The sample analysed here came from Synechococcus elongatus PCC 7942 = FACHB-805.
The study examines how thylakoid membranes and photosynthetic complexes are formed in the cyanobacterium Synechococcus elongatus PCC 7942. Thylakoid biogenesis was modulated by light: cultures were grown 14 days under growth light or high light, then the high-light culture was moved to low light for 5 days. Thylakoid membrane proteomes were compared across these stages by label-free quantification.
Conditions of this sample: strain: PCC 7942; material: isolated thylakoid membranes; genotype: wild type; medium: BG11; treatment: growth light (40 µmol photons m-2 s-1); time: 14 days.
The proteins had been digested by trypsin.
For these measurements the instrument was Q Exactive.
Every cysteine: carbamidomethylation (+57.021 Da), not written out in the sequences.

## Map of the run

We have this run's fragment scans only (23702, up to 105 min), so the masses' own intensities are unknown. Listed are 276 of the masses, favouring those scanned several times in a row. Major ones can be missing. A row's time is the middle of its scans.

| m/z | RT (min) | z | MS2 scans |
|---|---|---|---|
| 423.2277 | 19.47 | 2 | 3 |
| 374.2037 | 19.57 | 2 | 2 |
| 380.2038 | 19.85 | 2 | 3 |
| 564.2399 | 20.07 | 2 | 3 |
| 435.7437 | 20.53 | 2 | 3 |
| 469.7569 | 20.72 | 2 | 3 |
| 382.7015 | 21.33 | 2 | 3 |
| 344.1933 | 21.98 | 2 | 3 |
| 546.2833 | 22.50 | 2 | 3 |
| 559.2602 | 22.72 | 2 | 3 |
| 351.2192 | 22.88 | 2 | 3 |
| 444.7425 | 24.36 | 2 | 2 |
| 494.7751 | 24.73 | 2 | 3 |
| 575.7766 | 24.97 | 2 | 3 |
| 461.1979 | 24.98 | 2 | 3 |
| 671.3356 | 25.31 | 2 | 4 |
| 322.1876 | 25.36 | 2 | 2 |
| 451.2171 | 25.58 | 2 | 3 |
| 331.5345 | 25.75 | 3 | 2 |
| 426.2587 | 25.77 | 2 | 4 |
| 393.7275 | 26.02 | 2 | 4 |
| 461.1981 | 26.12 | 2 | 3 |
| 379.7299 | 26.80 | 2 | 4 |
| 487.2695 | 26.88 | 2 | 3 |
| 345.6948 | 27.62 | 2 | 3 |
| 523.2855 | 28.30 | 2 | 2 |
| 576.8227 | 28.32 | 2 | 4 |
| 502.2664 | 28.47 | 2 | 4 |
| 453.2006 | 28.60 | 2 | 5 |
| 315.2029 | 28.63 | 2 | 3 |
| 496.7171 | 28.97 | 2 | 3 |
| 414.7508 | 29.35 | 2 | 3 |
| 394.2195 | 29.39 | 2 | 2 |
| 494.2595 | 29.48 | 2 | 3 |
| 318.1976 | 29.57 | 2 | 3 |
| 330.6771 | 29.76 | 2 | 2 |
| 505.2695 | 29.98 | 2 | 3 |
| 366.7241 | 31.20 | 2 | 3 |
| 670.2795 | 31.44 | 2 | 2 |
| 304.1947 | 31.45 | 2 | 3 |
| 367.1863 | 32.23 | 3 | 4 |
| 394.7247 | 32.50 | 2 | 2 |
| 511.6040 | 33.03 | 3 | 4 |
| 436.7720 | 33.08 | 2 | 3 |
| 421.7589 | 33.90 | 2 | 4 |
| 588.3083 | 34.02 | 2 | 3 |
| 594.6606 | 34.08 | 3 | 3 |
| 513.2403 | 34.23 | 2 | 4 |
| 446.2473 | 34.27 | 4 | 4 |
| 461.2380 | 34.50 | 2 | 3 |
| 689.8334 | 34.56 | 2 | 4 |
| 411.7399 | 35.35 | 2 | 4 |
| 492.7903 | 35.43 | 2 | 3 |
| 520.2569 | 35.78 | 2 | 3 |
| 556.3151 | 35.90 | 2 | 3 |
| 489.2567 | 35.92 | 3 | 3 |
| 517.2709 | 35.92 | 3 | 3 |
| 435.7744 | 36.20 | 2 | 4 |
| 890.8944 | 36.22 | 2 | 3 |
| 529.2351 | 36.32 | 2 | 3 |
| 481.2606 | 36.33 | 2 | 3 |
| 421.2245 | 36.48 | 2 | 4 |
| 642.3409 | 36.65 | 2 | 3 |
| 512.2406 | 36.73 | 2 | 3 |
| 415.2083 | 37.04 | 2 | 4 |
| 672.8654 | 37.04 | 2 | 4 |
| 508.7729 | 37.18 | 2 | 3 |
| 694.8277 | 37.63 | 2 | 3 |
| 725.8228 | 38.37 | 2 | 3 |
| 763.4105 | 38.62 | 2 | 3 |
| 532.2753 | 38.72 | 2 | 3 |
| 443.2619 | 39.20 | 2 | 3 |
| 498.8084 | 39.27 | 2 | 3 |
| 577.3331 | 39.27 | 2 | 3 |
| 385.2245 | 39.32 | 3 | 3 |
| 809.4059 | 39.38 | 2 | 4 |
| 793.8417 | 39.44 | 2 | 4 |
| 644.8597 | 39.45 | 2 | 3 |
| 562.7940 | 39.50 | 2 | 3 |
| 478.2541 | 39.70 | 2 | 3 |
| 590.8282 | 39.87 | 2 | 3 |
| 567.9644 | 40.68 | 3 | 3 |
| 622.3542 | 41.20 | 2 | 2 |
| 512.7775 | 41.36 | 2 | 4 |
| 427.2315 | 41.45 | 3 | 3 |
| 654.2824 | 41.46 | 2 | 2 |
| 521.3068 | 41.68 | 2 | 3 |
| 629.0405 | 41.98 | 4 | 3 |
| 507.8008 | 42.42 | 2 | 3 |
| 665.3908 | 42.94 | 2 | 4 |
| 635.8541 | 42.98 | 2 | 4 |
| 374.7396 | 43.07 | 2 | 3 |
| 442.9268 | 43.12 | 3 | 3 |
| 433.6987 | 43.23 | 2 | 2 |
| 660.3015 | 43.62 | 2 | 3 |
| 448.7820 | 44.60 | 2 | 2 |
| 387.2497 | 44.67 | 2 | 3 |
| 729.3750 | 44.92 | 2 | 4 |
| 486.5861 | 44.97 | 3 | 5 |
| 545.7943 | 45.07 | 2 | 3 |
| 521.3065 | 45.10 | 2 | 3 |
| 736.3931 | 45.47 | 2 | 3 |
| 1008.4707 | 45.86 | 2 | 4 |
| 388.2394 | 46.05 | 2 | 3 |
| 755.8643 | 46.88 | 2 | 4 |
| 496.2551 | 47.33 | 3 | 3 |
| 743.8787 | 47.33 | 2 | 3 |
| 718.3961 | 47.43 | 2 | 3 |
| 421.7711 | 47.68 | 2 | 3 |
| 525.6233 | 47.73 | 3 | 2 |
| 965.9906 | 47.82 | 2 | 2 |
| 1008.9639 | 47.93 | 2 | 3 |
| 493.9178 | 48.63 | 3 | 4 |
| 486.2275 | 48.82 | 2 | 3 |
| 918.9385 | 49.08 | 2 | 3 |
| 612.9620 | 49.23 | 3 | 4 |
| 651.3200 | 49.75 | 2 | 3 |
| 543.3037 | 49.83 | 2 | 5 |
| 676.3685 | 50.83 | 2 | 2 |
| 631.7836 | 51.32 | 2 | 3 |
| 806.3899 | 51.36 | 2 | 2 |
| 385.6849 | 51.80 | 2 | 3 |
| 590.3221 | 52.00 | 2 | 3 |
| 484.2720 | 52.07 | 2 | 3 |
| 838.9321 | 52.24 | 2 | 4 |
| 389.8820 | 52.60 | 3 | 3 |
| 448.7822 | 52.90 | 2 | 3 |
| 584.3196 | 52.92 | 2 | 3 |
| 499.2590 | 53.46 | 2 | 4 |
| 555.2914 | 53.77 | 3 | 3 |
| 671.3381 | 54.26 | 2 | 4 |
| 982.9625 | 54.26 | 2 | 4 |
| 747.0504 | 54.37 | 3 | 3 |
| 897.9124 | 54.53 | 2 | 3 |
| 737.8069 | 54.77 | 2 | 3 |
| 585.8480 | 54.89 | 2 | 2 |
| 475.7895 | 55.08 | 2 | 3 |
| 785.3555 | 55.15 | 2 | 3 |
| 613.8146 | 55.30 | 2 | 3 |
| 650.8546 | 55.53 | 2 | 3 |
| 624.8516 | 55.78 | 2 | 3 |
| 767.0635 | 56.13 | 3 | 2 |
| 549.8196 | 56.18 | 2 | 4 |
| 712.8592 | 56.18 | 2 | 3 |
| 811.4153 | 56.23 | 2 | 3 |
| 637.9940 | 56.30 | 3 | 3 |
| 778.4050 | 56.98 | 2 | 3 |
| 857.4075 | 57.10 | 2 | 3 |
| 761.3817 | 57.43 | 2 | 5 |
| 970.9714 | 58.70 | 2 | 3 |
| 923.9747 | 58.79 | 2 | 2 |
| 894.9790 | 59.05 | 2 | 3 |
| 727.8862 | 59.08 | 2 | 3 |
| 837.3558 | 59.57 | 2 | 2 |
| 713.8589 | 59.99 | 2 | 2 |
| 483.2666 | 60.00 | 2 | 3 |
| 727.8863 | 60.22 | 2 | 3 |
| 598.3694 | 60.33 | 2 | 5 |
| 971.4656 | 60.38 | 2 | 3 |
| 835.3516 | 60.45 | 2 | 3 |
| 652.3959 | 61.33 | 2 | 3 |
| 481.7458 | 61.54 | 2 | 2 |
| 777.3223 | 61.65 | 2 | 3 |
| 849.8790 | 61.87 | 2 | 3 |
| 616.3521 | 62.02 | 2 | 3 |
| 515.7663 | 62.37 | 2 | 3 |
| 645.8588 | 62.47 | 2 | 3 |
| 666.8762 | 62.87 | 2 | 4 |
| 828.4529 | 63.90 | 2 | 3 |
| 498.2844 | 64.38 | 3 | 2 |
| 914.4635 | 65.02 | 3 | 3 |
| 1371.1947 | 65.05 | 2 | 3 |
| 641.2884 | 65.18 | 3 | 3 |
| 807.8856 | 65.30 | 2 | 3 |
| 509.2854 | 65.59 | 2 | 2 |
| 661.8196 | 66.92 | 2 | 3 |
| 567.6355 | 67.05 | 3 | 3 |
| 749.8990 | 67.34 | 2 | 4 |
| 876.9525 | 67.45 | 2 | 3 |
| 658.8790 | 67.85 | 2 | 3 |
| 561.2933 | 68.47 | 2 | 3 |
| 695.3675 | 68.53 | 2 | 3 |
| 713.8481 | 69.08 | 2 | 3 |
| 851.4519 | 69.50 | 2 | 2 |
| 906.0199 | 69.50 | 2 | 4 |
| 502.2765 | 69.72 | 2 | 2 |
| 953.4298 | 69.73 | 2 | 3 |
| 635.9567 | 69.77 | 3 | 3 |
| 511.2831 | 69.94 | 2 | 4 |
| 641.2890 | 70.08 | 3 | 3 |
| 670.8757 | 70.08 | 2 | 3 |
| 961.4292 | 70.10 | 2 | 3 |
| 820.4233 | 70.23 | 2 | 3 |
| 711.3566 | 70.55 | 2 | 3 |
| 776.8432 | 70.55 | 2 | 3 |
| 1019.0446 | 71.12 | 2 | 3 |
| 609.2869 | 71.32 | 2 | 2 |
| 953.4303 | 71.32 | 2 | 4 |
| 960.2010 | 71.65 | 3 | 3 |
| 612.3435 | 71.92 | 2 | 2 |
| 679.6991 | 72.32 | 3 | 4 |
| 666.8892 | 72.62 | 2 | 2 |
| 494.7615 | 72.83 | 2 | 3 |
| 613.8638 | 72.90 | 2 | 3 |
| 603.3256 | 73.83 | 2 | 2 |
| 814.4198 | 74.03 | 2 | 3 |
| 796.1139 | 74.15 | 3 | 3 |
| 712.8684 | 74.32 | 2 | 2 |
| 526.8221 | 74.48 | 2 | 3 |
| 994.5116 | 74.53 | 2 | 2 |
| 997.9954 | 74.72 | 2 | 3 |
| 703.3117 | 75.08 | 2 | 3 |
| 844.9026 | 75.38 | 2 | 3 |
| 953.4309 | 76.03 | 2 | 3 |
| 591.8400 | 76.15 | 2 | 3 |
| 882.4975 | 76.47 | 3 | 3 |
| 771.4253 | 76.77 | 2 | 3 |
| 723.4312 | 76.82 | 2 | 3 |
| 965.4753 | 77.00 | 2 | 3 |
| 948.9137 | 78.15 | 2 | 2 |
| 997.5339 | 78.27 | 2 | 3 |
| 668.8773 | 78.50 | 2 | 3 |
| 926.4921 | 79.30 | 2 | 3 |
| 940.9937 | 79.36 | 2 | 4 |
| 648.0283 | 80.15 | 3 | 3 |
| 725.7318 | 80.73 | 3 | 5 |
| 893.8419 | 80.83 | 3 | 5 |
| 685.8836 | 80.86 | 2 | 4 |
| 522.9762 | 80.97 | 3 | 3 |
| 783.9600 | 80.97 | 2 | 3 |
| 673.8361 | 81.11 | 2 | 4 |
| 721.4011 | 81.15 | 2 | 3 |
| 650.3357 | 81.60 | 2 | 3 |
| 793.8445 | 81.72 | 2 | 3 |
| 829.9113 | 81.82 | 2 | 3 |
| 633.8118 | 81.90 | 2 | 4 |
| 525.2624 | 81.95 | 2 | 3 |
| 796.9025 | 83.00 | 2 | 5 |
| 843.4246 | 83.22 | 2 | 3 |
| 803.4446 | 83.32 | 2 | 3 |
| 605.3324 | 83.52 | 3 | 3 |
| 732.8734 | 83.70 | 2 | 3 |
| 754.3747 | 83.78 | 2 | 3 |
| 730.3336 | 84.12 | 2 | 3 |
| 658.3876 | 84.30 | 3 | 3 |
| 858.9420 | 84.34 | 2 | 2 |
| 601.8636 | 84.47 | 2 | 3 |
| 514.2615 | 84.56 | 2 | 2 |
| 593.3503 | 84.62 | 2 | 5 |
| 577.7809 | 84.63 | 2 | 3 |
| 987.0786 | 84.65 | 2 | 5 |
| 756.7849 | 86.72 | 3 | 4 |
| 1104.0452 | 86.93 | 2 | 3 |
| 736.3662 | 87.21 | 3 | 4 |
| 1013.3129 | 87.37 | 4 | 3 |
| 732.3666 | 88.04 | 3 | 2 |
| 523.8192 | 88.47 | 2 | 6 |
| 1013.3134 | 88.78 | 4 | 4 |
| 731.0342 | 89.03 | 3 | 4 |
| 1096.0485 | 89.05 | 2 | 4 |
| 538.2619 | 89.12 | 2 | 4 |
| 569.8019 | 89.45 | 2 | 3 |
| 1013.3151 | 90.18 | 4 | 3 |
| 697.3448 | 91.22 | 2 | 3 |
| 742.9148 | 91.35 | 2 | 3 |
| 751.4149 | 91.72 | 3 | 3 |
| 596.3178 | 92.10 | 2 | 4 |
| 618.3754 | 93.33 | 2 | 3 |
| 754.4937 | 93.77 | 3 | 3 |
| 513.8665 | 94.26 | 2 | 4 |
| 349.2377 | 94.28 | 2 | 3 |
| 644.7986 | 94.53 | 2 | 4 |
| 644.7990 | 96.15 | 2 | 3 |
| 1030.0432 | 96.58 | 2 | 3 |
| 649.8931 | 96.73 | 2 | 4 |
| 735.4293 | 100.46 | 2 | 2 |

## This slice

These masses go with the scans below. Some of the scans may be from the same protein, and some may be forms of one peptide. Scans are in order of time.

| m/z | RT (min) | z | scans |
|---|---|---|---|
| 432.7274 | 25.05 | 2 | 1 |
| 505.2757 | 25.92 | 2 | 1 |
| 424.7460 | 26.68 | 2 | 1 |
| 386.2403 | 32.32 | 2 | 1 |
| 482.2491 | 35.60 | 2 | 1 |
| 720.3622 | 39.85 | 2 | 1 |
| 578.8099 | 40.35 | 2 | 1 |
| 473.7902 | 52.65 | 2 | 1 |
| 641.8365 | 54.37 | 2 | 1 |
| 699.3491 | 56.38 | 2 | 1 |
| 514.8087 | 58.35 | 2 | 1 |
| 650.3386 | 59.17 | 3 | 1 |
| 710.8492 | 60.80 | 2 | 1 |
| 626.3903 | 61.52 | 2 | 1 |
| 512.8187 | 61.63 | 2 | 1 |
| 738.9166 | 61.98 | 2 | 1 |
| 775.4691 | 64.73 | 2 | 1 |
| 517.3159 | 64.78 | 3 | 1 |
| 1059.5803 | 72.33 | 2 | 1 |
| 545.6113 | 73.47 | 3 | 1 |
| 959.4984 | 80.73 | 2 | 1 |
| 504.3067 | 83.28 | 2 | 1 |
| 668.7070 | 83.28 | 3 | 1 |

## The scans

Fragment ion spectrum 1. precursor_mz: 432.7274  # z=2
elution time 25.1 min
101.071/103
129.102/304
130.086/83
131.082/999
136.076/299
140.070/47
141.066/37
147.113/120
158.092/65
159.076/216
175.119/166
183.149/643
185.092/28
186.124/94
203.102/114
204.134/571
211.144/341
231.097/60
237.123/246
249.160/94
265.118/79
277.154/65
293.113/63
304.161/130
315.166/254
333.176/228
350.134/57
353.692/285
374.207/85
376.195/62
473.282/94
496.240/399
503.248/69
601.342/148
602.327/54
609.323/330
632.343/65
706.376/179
Fragment assignments:
147.113 y1
204.134 y2
333.176 y3
496.240 y4
609.323 y5
706.376 y6
353.692 y6(2+)
159.076 b2
129.102 y1-18
130.086 y1-17
186.124 y2-18
315.166 y3-18
141.066 b2-18
131.082 a2
183.149 PL-28 internal
211.144 PL internal
249.160 LY-28 internal
265.118 YE-28 internal
277.154 LY internal
293.113 YE internal
350.134 YEG internal
374.207 PLY internal
503.248 PLYE internal
136.076 immonium Y
Peptide matches: {"SAPLYEGK": "high"}
Protein: Phosphoribosylaminoimidazole-succinocarboxamide synthase (purC, Q31PR2)

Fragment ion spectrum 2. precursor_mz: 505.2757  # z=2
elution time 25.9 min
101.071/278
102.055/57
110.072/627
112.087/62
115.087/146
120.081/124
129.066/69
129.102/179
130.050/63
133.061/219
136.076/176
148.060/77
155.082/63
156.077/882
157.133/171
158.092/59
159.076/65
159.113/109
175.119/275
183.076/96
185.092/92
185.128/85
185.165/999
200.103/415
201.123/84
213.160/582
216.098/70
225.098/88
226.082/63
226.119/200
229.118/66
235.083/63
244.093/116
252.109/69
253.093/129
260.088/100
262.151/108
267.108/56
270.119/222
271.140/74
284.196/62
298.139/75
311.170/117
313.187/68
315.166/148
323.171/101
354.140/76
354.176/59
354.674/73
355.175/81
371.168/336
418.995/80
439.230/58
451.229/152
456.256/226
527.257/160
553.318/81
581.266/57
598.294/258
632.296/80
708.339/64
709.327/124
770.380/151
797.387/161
Fragment assignments:
156.077 y1
270.119 y2
371.168 y3
527.257 y5
598.294 y6
797.387 y8
213.160 b2
284.196 b3
252.109 y2-18
253.093 y2-17
354.140 y3-17
581.266 y6-17
708.339 y7-18
709.327 y7-17
354.674 y7-18(2+)
185.165 a2
129.066 AG internal
157.133 LA-28 internal
185.128 LA internal
200.103 AQ internal
201.123 VT internal
216.098 TN internal
271.140 AQA internal
313.187 LAQ internal
315.166 VTN internal
101.071 immonium Q
110.072 immonium H
Peptide matches: {"VLAQAGVTNH": "high"}
Protein: Phosphoribosylaminoimidazole-succinocarboxamide synthase (purC, Q31PR2)

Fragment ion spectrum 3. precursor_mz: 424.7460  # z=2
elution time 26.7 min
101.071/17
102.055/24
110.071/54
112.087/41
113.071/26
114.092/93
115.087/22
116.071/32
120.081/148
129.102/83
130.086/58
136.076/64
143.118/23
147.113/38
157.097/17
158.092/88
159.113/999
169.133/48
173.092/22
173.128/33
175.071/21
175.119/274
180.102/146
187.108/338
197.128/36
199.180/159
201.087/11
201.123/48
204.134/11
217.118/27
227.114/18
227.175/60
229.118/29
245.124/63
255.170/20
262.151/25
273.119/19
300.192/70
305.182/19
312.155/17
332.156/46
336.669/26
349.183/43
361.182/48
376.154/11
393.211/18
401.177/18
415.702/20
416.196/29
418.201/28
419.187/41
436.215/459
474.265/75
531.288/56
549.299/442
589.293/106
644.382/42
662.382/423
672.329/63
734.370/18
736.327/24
Fragment assignments:
175.119 y1
262.151 y2
349.183 y3
436.215 y4
549.299 y5
662.382 y6
187.108 b2
300.192 b3
158.092 y1-17
245.124 y2-17
332.156 y3-17
418.201 y4-18
419.187 y4-17
531.288 y5-18
159.113 a2
173.128 LS-28 internal
175.071 SS internal
199.180 IL-28 internal
201.123 LS internal
227.175 IL internal
112.087 immonium R-17
Peptide matches: {"SVILSSSR": "high"}
Protein: Glycosyltransferase 2-like domain-containing protein (Synpcc7942_0053, Q31S84)

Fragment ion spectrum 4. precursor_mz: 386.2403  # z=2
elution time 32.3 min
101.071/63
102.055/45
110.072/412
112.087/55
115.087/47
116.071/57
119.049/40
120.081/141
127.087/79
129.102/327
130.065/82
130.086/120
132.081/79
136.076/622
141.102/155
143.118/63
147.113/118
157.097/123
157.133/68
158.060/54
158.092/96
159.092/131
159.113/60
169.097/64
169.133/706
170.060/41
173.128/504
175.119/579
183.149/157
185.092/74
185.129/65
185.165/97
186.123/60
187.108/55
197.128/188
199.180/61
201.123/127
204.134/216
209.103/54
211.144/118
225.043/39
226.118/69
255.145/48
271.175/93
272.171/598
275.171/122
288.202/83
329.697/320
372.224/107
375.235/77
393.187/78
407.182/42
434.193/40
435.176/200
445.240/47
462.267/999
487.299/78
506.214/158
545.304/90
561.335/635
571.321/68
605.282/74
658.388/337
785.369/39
Fragment assignments:
175.119 y1
288.202 y2
375.235 y3
462.267 y4
561.335 y5
658.388 y6
329.697 y6(2+)
211.144 b2
158.092 y1-17
271.175 y2-17
445.240 y4-17
183.149 a2
112.087 immonium R-17
Peptide matches: {"LPVSSLR": "high"}
Protein: Uncharacterized protein (Synpcc7942_2262, Q31KX7)

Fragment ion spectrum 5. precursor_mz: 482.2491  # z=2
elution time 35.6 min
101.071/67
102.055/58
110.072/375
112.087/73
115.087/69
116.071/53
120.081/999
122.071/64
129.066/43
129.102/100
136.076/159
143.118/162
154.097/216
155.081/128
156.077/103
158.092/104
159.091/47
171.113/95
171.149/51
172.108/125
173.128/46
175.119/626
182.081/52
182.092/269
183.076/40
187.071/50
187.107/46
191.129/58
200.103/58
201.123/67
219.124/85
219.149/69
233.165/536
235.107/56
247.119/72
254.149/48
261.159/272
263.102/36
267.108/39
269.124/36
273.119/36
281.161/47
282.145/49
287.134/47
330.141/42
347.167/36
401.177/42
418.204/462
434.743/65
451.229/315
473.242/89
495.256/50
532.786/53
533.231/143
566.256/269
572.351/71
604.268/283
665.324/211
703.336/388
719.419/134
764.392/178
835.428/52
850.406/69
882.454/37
Fragment assignments:
175.119 y1
347.167 y3
418.204 y4
533.231 y5
604.268 y6
703.336 y7
850.406 y8
261.159 b2
158.092 y1-17
273.119 y2-17
330.141 y3-17
401.177 y4-17
233.165 a2
473.242 precursor-18(2+)
101.071 AG-28 internal
129.066 AG internal
143.118 VA-28 internal
171.113 VA internal
187.071 AD internal
112.087 immonium R-17
120.081 immonium F
Peptide matches: {"LFVADAGDR": "high"}
Protein: 5',5'''-P-1,P-4-tetraphosphate phosphorylase II-like (Synpcc7942_1600, Q31MT9)

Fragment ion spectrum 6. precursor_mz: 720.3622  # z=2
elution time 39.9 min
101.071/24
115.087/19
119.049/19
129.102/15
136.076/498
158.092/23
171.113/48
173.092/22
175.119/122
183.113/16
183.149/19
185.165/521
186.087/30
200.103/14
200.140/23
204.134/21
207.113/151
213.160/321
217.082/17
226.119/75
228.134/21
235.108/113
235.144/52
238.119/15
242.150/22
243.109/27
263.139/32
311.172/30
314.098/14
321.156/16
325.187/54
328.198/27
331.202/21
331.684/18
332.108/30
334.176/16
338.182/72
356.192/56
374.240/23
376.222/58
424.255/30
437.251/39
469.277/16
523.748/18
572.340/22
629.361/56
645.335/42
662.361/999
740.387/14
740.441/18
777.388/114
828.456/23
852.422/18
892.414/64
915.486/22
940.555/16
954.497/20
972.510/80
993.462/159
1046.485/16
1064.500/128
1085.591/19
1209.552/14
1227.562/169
Fragment assignments:
175.119 y1
338.182 y2
437.251 y3
662.361 y5
777.388 y6
892.414 y7
993.462 y8
1064.500 y9
1227.562 y10
213.160 b2
376.222 b3
158.092 y1-17
321.156 y2-17
1046.485 y9-18
523.748 y9-18(2+)
1209.552 y10-18
185.165 a2
173.092 AT internal
200.140 QV-28 internal
207.113 YA-28 internal
217.082 TD internal
226.119 PQ internal
228.134 QV internal
235.108 YA internal
235.144 VY-28 internal
263.139 VY internal
314.098 TDD-18 internal
325.187 PQV internal
332.108 TDD internal
334.176 VYA internal
101.071 immonium Q
136.076 immonium Y
Peptide matches: {"IVYATDDPQVYR": "high"}
Protein: Phosphoribosylaminoimidazole-succinocarboxamide synthase (purC, Q31PR2)
Probable co-eluting peptide: LGANIGSAQGPTGLGK (2+), giving b2 171.113, y2 204.134, b3 242.150, b4 356.192, y4 374.240, b5 469.277, y6 572.340, y7 629.361, y9 828.456, y10 915.486, y11 972.510, y12 1085.591

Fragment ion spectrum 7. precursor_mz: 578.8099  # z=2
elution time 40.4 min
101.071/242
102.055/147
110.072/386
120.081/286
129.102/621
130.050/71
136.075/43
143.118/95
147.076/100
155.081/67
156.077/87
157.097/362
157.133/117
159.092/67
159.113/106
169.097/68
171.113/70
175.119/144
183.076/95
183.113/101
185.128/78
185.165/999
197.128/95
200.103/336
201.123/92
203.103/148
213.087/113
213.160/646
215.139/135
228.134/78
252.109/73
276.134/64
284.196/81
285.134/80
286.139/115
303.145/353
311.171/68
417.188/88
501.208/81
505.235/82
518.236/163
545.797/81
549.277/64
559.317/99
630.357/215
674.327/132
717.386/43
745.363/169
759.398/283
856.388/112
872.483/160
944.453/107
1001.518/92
Against scan 2, this peptide measures about 147.07 Da heavier. Recurring here: scan 2's b2 and b3. Shifted by that mass: that scan's y1 to 303.145 (y2 here), y2 to 417.188 (y3 here), y3 to 518.236 (y4 here), y5 to 674.327 (y6 here), y6 to 745.363 (y7 here).
Fragment assignments:
303.145 y2
417.188 y3
518.236 y4
674.327 y6
745.363 y7
944.453 y9
213.160 b2
284.196 b3
285.134 y2-18
501.208 y4-17
856.388 y8-17
185.165 a2
129.102 GV-28 internal
157.097 GV internal
157.133 LA-28 internal
183.113 VT-18 internal
185.128 LA internal
200.103 AQ internal
201.123 VT internal
228.134 AGV internal
252.109 NH internal
101.071 immonium Q
110.072 immonium H
120.081 immonium F
Peptide matches: {"VLAQAGVTNHF": "high"}
Protein: Phosphoribosylaminoimidazole-succinocarboxamide synthase (purC, Q31PR2)

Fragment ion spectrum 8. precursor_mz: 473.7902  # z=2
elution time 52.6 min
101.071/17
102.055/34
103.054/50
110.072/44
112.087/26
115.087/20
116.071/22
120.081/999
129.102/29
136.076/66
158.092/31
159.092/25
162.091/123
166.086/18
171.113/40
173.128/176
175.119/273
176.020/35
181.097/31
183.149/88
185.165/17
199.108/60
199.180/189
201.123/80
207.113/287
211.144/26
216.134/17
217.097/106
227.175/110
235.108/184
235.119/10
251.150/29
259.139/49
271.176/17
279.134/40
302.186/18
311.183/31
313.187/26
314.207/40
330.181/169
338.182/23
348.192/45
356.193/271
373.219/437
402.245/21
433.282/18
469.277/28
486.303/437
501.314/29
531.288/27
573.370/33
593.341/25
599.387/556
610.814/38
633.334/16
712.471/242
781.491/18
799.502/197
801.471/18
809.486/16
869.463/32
Fragment assignments:
175.119 y1
373.219 y3
486.303 y4
599.387 y5
712.471 y6
799.502 y7
235.108 b2
348.192 b3
158.092 y1-17
259.139 y2-17
356.193 y3-17
469.277 y4-17
781.491 y7-18
217.097 b2-18
330.181 b3-18
207.113 a2
171.113 PT-28 internal
173.128 SI-28 internal
181.097 PT-18 internal
183.149 IP-28 internal
199.108 PT internal
199.180 II-28 internal
201.123 SI internal
211.144 IP internal
227.175 II internal
314.207 SII internal
112.087 immonium R-17
120.081 immonium F
Peptide matches: {"FSIIIPTR": "high"}
Protein: Glycosyltransferase 2-like domain-containing protein (Synpcc7942_0053, Q31S84)

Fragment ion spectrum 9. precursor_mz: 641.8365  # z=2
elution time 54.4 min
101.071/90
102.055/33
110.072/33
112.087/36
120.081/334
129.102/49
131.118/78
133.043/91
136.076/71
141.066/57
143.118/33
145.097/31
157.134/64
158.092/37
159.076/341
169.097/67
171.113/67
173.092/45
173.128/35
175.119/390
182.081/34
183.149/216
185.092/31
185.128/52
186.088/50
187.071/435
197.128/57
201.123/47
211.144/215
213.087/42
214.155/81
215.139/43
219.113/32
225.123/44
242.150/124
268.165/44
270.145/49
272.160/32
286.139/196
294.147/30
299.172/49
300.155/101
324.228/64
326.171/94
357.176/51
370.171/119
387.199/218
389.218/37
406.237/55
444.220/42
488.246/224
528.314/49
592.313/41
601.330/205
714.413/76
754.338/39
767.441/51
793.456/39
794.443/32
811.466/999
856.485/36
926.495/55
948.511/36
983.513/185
Fragment assignments:
175.119 y1
387.199 y3
488.246 y4
601.330 y5
714.413 y6
811.466 y7
406.237 y7(2+)
926.495 y8
983.513 y9
187.071 b2
300.155 b3
357.176 b4
158.092 y1-17
370.171 y3-17
793.456 y7-18
794.443 y7-17
159.076 a2
272.160 a3
143.118 LG-28 internal
157.134 AL-28 internal
171.113 LG internal
183.149 PL-28 internal
185.092 DP-28 internal
185.128 AL internal
197.128 LT-18 internal
211.144 PL internal
213.087 DP internal
215.139 LT internal
242.150 ALG internal
286.139 LGD internal
324.228 PLL internal
326.171 DPL internal
112.087 immonium R-17
Peptide matches: {"DALGDPLLTPDR": "high"}
Protein: Phosphoribosylaminoimidazole-succinocarboxamide synthase (purC, Q31PR2)

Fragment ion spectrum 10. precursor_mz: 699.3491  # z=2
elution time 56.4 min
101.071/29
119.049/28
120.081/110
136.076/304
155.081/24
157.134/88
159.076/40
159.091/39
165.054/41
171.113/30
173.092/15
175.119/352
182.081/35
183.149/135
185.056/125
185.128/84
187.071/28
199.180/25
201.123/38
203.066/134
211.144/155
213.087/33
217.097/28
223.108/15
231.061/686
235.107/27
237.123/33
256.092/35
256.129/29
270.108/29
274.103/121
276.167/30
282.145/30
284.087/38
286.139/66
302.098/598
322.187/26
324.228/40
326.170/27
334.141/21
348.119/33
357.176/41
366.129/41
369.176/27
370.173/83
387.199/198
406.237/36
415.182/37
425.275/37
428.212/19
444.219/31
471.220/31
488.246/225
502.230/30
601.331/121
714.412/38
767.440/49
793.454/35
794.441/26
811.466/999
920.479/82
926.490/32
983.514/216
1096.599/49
Compared with scan 9, this peptide measures about 115.03 Da heavier. The peaks in common include scan 9's y3, y4, y5, y6, y7, y7(2+), y8 and y9. Shifted by that mass: scan 9's b2 to 302.098 (b3 here), b3 to 415.182 (b4 here).
Fragment assignments:
175.119 y1
387.199 y3
488.246 y4
601.331 y5
714.412 y6
811.466 y7
406.237 y7(2+)
926.490 y8
983.514 y9
1096.599 y10
231.061 b2
302.098 b3
415.182 b4
370.173 y3-17
471.220 y4-17
793.454 y7-18
794.441 y7-17
284.087 b3-18
203.066 a2
274.103 a3
157.134 AL-28 internal
159.076 DA-28 internal
171.113 LG internal
183.149 PL-28 internal
185.128 AL internal
187.071 DA internal
211.144 PL internal
213.087 DP internal
270.108 GDP internal
286.139 LGD internal
324.228 PLL internal
326.170 DPL internal
357.176 DALG internal
425.275 PLLT internal
Peptide matches: {"DDALGDPLLTPDR": "high"}
Protein: Phosphoribosylaminoimidazole-succinocarboxamide synthase (purC, Q31PR2)

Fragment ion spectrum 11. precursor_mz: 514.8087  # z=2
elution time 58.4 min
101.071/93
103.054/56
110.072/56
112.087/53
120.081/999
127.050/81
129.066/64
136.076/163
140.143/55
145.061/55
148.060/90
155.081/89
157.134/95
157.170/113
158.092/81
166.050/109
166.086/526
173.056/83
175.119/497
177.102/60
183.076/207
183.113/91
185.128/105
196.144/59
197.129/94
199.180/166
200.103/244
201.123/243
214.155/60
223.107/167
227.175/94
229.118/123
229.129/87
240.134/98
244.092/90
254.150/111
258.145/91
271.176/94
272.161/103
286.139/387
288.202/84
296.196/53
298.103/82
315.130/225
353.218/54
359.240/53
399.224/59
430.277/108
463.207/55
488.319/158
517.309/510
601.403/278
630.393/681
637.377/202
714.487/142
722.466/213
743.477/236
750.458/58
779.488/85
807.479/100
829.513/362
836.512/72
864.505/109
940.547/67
Fragment assignments:
175.119 y1
288.202 y2
488.319 y4
601.403 y5
714.487 y6
829.513 y7
200.103 b2
315.130 b3
158.092 y1-17
271.176 y2-17
940.547 y8-17
183.076 b2-17
298.103 b3-17
101.071 immonium Q
112.087 immonium R-17
Peptide matches: {"AQDILSLIR": "high"}
Protein: UDP-N-acetylenolpyruvoylglucosamine reductase (murB, P95837)

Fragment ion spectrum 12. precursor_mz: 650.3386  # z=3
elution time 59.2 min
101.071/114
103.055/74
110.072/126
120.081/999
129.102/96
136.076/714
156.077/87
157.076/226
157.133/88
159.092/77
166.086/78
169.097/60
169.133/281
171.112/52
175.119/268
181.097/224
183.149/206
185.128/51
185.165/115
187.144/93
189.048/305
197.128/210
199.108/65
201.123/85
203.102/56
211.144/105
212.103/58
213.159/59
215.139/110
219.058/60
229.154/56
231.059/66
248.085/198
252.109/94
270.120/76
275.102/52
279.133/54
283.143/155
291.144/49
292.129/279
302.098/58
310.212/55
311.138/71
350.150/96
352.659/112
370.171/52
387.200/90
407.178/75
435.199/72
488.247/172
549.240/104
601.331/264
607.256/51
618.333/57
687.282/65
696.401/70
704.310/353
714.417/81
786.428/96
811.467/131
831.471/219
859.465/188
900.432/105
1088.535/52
Against scan 10, this peptide measures about 551.31 Da heavier. Recurring here: that scan's y1, y3, y4, y5, y6 and y7.
Fragment assignments:
175.119 y1
387.200 y3
488.247 y4
601.331 y5
714.417 y6
811.467 y7
311.138 b2
370.171 y3-17
696.401 y6-18
283.143 a2
302.098 DDA internal
120.081 immonium F
136.076 immonium Y
Peptide matches: {"FYLKDDALGDPLLTPDR": "fairly high"}
Protein: Phosphoribosylaminoimidazole-succinocarboxamide synthase (purC, Q31PR2)

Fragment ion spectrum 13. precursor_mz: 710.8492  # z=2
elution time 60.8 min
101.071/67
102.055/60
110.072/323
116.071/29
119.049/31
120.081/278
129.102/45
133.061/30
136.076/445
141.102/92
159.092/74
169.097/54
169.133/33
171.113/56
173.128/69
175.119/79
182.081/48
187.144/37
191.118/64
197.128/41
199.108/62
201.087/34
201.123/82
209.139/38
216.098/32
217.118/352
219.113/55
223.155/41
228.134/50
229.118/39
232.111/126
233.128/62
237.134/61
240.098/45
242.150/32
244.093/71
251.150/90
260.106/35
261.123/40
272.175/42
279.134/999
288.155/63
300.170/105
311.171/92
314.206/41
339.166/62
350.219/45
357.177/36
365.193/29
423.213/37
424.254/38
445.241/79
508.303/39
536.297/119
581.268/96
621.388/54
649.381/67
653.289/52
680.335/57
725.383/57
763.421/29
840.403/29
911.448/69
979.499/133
Fragment assignments: none made
Peptide matches: not identified

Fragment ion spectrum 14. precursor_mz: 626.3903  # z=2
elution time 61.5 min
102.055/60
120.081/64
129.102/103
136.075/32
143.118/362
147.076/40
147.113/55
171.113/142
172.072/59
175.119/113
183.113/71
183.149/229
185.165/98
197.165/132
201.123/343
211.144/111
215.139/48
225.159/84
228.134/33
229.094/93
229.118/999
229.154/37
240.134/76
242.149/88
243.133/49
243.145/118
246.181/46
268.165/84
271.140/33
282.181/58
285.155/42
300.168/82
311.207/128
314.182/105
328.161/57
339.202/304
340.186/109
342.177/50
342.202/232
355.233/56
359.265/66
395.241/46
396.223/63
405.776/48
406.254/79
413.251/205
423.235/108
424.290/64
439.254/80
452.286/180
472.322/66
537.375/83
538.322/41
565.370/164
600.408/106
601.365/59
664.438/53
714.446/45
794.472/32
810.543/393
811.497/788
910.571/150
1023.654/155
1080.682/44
Fragment assignments:
175.119 y1
472.322 y4
601.365 y5
714.446 y6
811.497 y7
406.254 y7(2+)
910.571 y8
1023.654 y9
229.118 b2
342.202 b3
538.322 b5
794.472 y7-17
201.123 a2
340.186 PLE internal
439.254 EIVP internal
102.055 immonium E
Peptide matches: {"VEIVPLEVVVR": "high"}
Protein: Phosphoribosylaminoimidazole-succinocarboxamide synthase (purC, Q31PR2)

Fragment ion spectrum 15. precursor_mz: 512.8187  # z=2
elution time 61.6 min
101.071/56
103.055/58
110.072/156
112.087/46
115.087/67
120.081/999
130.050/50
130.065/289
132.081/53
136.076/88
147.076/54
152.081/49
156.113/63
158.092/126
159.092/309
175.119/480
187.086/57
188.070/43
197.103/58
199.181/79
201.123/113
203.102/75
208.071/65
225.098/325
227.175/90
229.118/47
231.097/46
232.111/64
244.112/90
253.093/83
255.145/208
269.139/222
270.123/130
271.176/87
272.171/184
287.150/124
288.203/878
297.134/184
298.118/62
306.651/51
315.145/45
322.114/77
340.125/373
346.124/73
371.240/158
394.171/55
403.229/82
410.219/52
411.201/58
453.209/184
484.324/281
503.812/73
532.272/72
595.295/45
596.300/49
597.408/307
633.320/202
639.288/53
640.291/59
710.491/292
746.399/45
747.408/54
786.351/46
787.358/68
Fragment assignments:
175.119 y1
272.171 y2
371.240 y3
484.324 y4
597.408 y5
710.491 y6
315.145 b2
158.092 y1-17
255.145 y2-17
297.134 b2-18
298.118 b2-17
410.219 b3-18
411.201 b3-17
101.071 a1
287.150 a2
503.812 precursor-18(2+)
112.087 immonium R-17
159.092 immonium W
Peptide matches: {"QWLLIVPR": "high"}
Protein: 5',5'''-P-1,P-4-tetraphosphate phosphorylase II-like (Synpcc7942_1600, Q31MT9)
Probable co-eluting peptide: SHDLWFLTEDIR (3+), giving b2 225.098, y2 288.203, b3 340.125, y3 403.229, b4 453.209, y4 532.272, y5 633.320, b5 639.288, y6 746.399, b6 786.351

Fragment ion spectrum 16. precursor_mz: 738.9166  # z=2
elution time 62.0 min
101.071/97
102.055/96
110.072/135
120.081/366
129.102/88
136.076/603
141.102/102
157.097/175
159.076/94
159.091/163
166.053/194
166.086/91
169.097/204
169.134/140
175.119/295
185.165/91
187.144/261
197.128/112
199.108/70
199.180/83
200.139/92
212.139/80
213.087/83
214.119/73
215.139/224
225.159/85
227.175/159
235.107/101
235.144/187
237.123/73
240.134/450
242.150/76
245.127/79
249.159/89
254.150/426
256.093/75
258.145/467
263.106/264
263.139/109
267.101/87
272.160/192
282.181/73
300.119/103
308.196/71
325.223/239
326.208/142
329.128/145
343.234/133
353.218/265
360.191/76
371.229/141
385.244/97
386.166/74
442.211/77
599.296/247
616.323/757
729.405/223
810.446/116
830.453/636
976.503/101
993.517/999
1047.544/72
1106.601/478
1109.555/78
Fragment assignments:
175.119 y1
616.323 y5
729.405 y6
830.453 y7
993.517 y8
1106.601 y9
157.097 b2
258.145 b3
371.229 b4
599.296 y5-17
240.134 b3-18
353.218 b4-18
129.102 a2
343.234 a4
141.102 PA-28 internal
159.076 GT internal
169.097 PA internal
187.144 TL-28 internal
197.128 TL-18 internal
199.180 LL-28 internal
215.139 TL internal
227.175 LL internal
254.150 GTL-18 internal
272.160 GTL internal
282.181 LPA internal
329.128 PAC internal
385.244 GTLL internal
442.211 LPAC internal
136.076 immonium Y
Peptide matches: {"VGTLLYTLPACLR": "high"}
Protein: Glycosyltransferase 2-like domain-containing protein (Synpcc7942_0053, Q31S84)

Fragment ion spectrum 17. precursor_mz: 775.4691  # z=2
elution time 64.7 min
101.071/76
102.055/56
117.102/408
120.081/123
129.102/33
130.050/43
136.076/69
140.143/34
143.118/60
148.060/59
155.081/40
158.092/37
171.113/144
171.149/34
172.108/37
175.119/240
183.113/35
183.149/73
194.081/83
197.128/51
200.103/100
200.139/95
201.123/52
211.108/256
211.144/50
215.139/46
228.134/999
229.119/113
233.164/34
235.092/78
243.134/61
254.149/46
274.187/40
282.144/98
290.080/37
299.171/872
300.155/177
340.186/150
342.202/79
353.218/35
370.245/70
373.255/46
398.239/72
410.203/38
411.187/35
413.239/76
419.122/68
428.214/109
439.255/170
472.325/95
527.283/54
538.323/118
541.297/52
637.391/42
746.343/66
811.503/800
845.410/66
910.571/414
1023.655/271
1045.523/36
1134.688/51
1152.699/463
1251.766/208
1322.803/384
Against scan 14, the neutral mass is about 298.16 Da heavier. The peaks in common include that scan's y1, y4, y7, y8 and y9. Shifted by that mass: scan 14's b2 to 527.283 (b5 here).
Fragment assignments:
175.119 y1
274.187 y2
373.255 y3
472.325 y4
811.503 y7
910.571 y8
1023.655 y9
1152.699 y10
1251.766 y11
1322.803 y12
228.134 b2
299.171 b3
398.239 b4
527.283 b5
158.092 y1-17
1134.688 y10-18
211.108 b2-17
282.144 b3-17
200.139 a2
370.245 a4
143.118 AV-28 internal
171.113 AV internal
172.108 QA-28 internal
183.149 PL-28 internal
197.128 VP internal
200.103 QA internal
201.123 VE-28 internal
211.144 PL internal
215.139 EI-28 internal
229.119 VE internal
243.134 EI internal
300.155 AVE internal
340.186 PLE internal
342.202 VEI internal
413.239 AVEI internal
428.214 QAVE internal
439.255 EIVP internal
538.323 PLEVV internal
637.391 PLEVVV internal
101.071 immonium Q
102.055 immonium E
Peptide matches: {"VQAVEIVPLEVVVR": "high"}
Protein: Phosphoribosylaminoimidazole-succinocarboxamide synthase (purC, Q31PR2)

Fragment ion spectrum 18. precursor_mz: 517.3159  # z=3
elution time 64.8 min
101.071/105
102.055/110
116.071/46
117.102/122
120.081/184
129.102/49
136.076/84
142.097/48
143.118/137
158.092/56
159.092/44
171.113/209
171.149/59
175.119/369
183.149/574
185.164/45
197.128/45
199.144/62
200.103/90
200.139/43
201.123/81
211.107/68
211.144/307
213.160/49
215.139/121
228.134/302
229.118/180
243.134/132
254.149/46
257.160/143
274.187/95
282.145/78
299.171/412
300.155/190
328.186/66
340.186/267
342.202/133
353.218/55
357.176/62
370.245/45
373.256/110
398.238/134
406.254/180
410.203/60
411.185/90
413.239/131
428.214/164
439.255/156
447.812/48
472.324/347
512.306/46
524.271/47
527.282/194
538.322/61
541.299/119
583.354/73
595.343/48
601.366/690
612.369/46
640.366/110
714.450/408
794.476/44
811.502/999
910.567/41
The same neutral mass as scan 17, in a different charge state and at about the same time. Shared peaks include that scan's b4, b5, y1, y2, y3, y4, y7 and y8.
Fragment assignments:
175.119 y1
274.187 y2
373.256 y3
472.324 y4
601.366 y5
714.450 y6
811.502 y7
406.254 y7(2+)
910.567 y8
228.134 b2
299.171 b3
398.238 b4
527.282 b5
640.366 b6
158.092 y1-17
257.160 y2-17
583.354 y5-18
794.476 y7-17
211.107 b2-17
282.145 b3-17
200.139 a2
370.245 a4
612.369 a6
143.118 AV-28 internal
171.113 AV internal
171.149 VV-28 internal
183.149 PL-28 internal
185.164 IV-28 internal
197.128 VP internal
199.144 VV internal
200.103 QA internal
201.123 VE-28 internal
211.144 PL internal
213.160 IV internal
215.139 EI-28 internal
229.118 VE internal
243.134 EI internal
300.155 AVE internal
328.186 EVV internal
340.186 PLE internal
342.202 VEI internal
413.239 AVEI internal
428.214 QAVE internal
439.255 EIVP internal
538.322 PLEVV internal
101.071 immonium Q
102.055 immonium E
Peptide matches: {"VQAVEIVPLEVVVR": "high"}
Protein: Phosphoribosylaminoimidazole-succinocarboxamide synthase (purC, Q31PR2)

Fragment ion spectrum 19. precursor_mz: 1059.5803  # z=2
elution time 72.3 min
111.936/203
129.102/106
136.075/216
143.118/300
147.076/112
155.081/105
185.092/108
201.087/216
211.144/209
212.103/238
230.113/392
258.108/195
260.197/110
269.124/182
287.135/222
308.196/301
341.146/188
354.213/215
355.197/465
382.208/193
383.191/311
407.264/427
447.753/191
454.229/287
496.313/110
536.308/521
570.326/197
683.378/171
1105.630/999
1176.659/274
Fragment assignments:
260.197 y2
570.326 y4
1105.630 y9
1176.659 y10
230.113 b2
287.135 b3
129.102 y1-18
212.103 b2-18
269.124 b3-18
382.208 b4-18
383.191 b4-17
454.229 b5-17
201.087 AE internal
211.144 PL internal
258.108 AEG internal
308.196 PPL internal
407.264 PPLV internal
536.308 PPLVE internal
683.378 PPLVEF internal
136.075 immonium Y
Peptide matches: {"QTGIAEGTAIAPPLVEFYLK": "fairly high"}
Protein: Phosphoribosylaminoimidazole-succinocarboxamide synthase (purC, Q31PR2)

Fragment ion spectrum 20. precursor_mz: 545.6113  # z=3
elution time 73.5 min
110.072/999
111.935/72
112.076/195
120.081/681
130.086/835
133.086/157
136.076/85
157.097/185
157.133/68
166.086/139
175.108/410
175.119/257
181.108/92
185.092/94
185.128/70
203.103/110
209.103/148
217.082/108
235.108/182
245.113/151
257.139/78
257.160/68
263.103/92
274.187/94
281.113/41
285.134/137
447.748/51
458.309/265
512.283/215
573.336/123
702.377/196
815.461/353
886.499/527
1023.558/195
Fragment assignments:
175.119 y1
274.187 y2
458.309 y4
573.336 y5
702.377 y6
815.461 y7
886.499 y8
1023.558 y9
512.283 y9(2+)
203.103 b2
257.160 y2-17
185.092 b2-18
175.108 a2
157.133 AL-28 internal
181.108 HA-28 internal
185.128 AL internal
209.103 HA internal
217.082 TD internal
235.108 DF-28 internal
257.139 FH-28 internal
263.103 DF internal
285.134 FH internal
110.072 immonium H
120.081 immonium F
Peptide matches: {"TTDFFHALEDALVR": "high"}
Protein: Nuclease SbcCD subunit D (Synpcc7942_1252, Q31NT7)

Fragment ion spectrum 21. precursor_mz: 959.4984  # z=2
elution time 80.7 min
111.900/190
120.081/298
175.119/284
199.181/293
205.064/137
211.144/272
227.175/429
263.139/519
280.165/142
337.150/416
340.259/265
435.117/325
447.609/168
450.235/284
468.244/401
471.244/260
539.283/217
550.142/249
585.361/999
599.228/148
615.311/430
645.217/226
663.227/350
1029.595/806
Fragment assignments:
585.361 y5
1029.595 y9
205.064 b2
435.117 b4
550.142 b5
663.227 b6
599.228 b6-64
645.217 b6-18
199.181 LI-28 internal
211.144 IP internal
227.175 LI internal
340.259 LII internal
120.081 immonium F
Peptide matches: {"M[Oxidation]GDDDLIIPSLFPLVEK": "fairly high"}
Protein: Glycosyltransferase 2-like domain-containing protein (Synpcc7942_0053, Q31S84)

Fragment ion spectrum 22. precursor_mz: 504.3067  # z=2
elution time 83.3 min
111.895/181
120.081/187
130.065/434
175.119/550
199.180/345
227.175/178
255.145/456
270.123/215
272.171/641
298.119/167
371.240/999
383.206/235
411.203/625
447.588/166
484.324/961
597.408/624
Against scan 15, the neutral mass is about 17.02 Da lighter. Recurring here: that scan's y1, y2, y3, y4 and y5. Shifted by that mass: that scan's b2 to 298.119.
Fragment assignments:
175.119 y1
272.171 y2
371.240 y3
484.324 y4
597.408 y5
298.119 b2
411.203 b3
255.145 y2-17
270.123 a2
383.206 a3
199.180 LL-28 internal
227.175 LL internal
Peptide matches: {"[Gln->pyro-Glu]-QWLLIVPR": "high"}
Protein: 5',5'''-P-1,P-4-tetraphosphate phosphorylase II-like (Synpcc7942_1600, Q31MT9)

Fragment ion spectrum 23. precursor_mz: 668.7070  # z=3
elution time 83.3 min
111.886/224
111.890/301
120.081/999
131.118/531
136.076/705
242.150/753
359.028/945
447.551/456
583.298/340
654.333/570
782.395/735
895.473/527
Fragment assignments:
583.298 y4
654.333 y5
782.395 y6
895.473 y7
242.150 b2
120.081 immonium F
Peptide matches: {"LQGAALQVNTLLQAFFNR": "fairly high"}
Protein: Phosphoribosylaminoimidazole-succinocarboxamide synthase (purC, Q31PR2)

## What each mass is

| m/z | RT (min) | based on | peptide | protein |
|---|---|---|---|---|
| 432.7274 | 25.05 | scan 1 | SAPLYEGK | purC |
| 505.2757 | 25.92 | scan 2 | VLAQAGVTNH | purC |
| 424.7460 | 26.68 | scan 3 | SVILSSSR | Glycosyltransferase 2-like domain-containing protein (Q31S84) |
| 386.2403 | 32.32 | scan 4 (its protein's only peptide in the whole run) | LPVSSLR | Uncharacterized protein (Q31KX7) (rests on one peptide) |
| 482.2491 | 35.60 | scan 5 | LFVADAGDR | 5',5'''-P-1,P-4-tetraphosphate phosphorylase II-like (Q31MT9) |
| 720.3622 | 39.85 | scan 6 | IVYATDDPQVYR | purC |
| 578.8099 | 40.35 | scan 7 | VLAQAGVTNHF | purC |
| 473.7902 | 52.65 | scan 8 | FSIIIPTR | Glycosyltransferase 2-like domain-containing protein (Q31S84) |
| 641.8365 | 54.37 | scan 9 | DALGDPLLTPDR | purC |
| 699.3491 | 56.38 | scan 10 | DDALGDPLLTPDR | purC |
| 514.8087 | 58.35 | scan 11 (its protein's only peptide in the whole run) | AQDILSLIR | murB (rests on one peptide) |
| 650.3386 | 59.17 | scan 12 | FYLKDDALGDPLLTPDR | purC |
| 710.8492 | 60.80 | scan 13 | unknown | - |
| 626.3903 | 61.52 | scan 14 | VEIVPLEVVVR | purC |
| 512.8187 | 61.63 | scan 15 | QWLLIVPR | 5',5'''-P-1,P-4-tetraphosphate phosphorylase II-like (Q31MT9) |
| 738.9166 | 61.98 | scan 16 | VGTLLYTLPACLR | Glycosyltransferase 2-like domain-containing protein (Q31S84) |
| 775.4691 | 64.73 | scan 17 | VQAVEIVPLEVVVR | purC |
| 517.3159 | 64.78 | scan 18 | VQAVEIVPLEVVVR | purC |
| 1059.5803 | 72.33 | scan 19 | QTGIAEGTAIAPPLVEFYLK | purC |
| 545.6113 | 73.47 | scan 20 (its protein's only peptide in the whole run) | TTDFFHALEDALVR | Nuclease SbcCD subunit D (Q31NT7) (rests on one peptide) |
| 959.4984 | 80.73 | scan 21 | M[Oxidation]GDDDLIIPSLFPLVEK | Glycosyltransferase 2-like domain-containing protein (Q31S84) |
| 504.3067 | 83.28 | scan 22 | [Gln->pyro-Glu]-QWLLIVPR | 5',5'''-P-1,P-4-tetraphosphate phosphorylase II-like (Q31MT9) |
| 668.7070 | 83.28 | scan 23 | LQGAALQVNTLLQAFFNR | purC |

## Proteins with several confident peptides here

- Scans 1, 2, 6, 7, 9, 10, 12, 14, 17, 18, 19 and 23: 11 peptides of Phosphoribosylaminoimidazole-succinocarboxamide synthase (purC, Q31PR2). These scans cover residues 2-9, 12-23, 58-68, 79-92, 102-134 and 149-166 of its 241 residues.
- Scans 3, 8, 16 and 21: 4 peptides of Glycosyltransferase 2-like domain-containing protein (Synpcc7942_0053, Q31S84). These scans cover residues 4-11, 14-26, 87-103 and 138-145 of its 382 residues.
- Scans 5, 15 and 22: 2 peptides of 5',5'''-P-1,P-4-tetraphosphate phosphorylase II-like (Synpcc7942_1600, Q31MT9). These scans cover residues 70-78 and 229-236 of its 280 residues.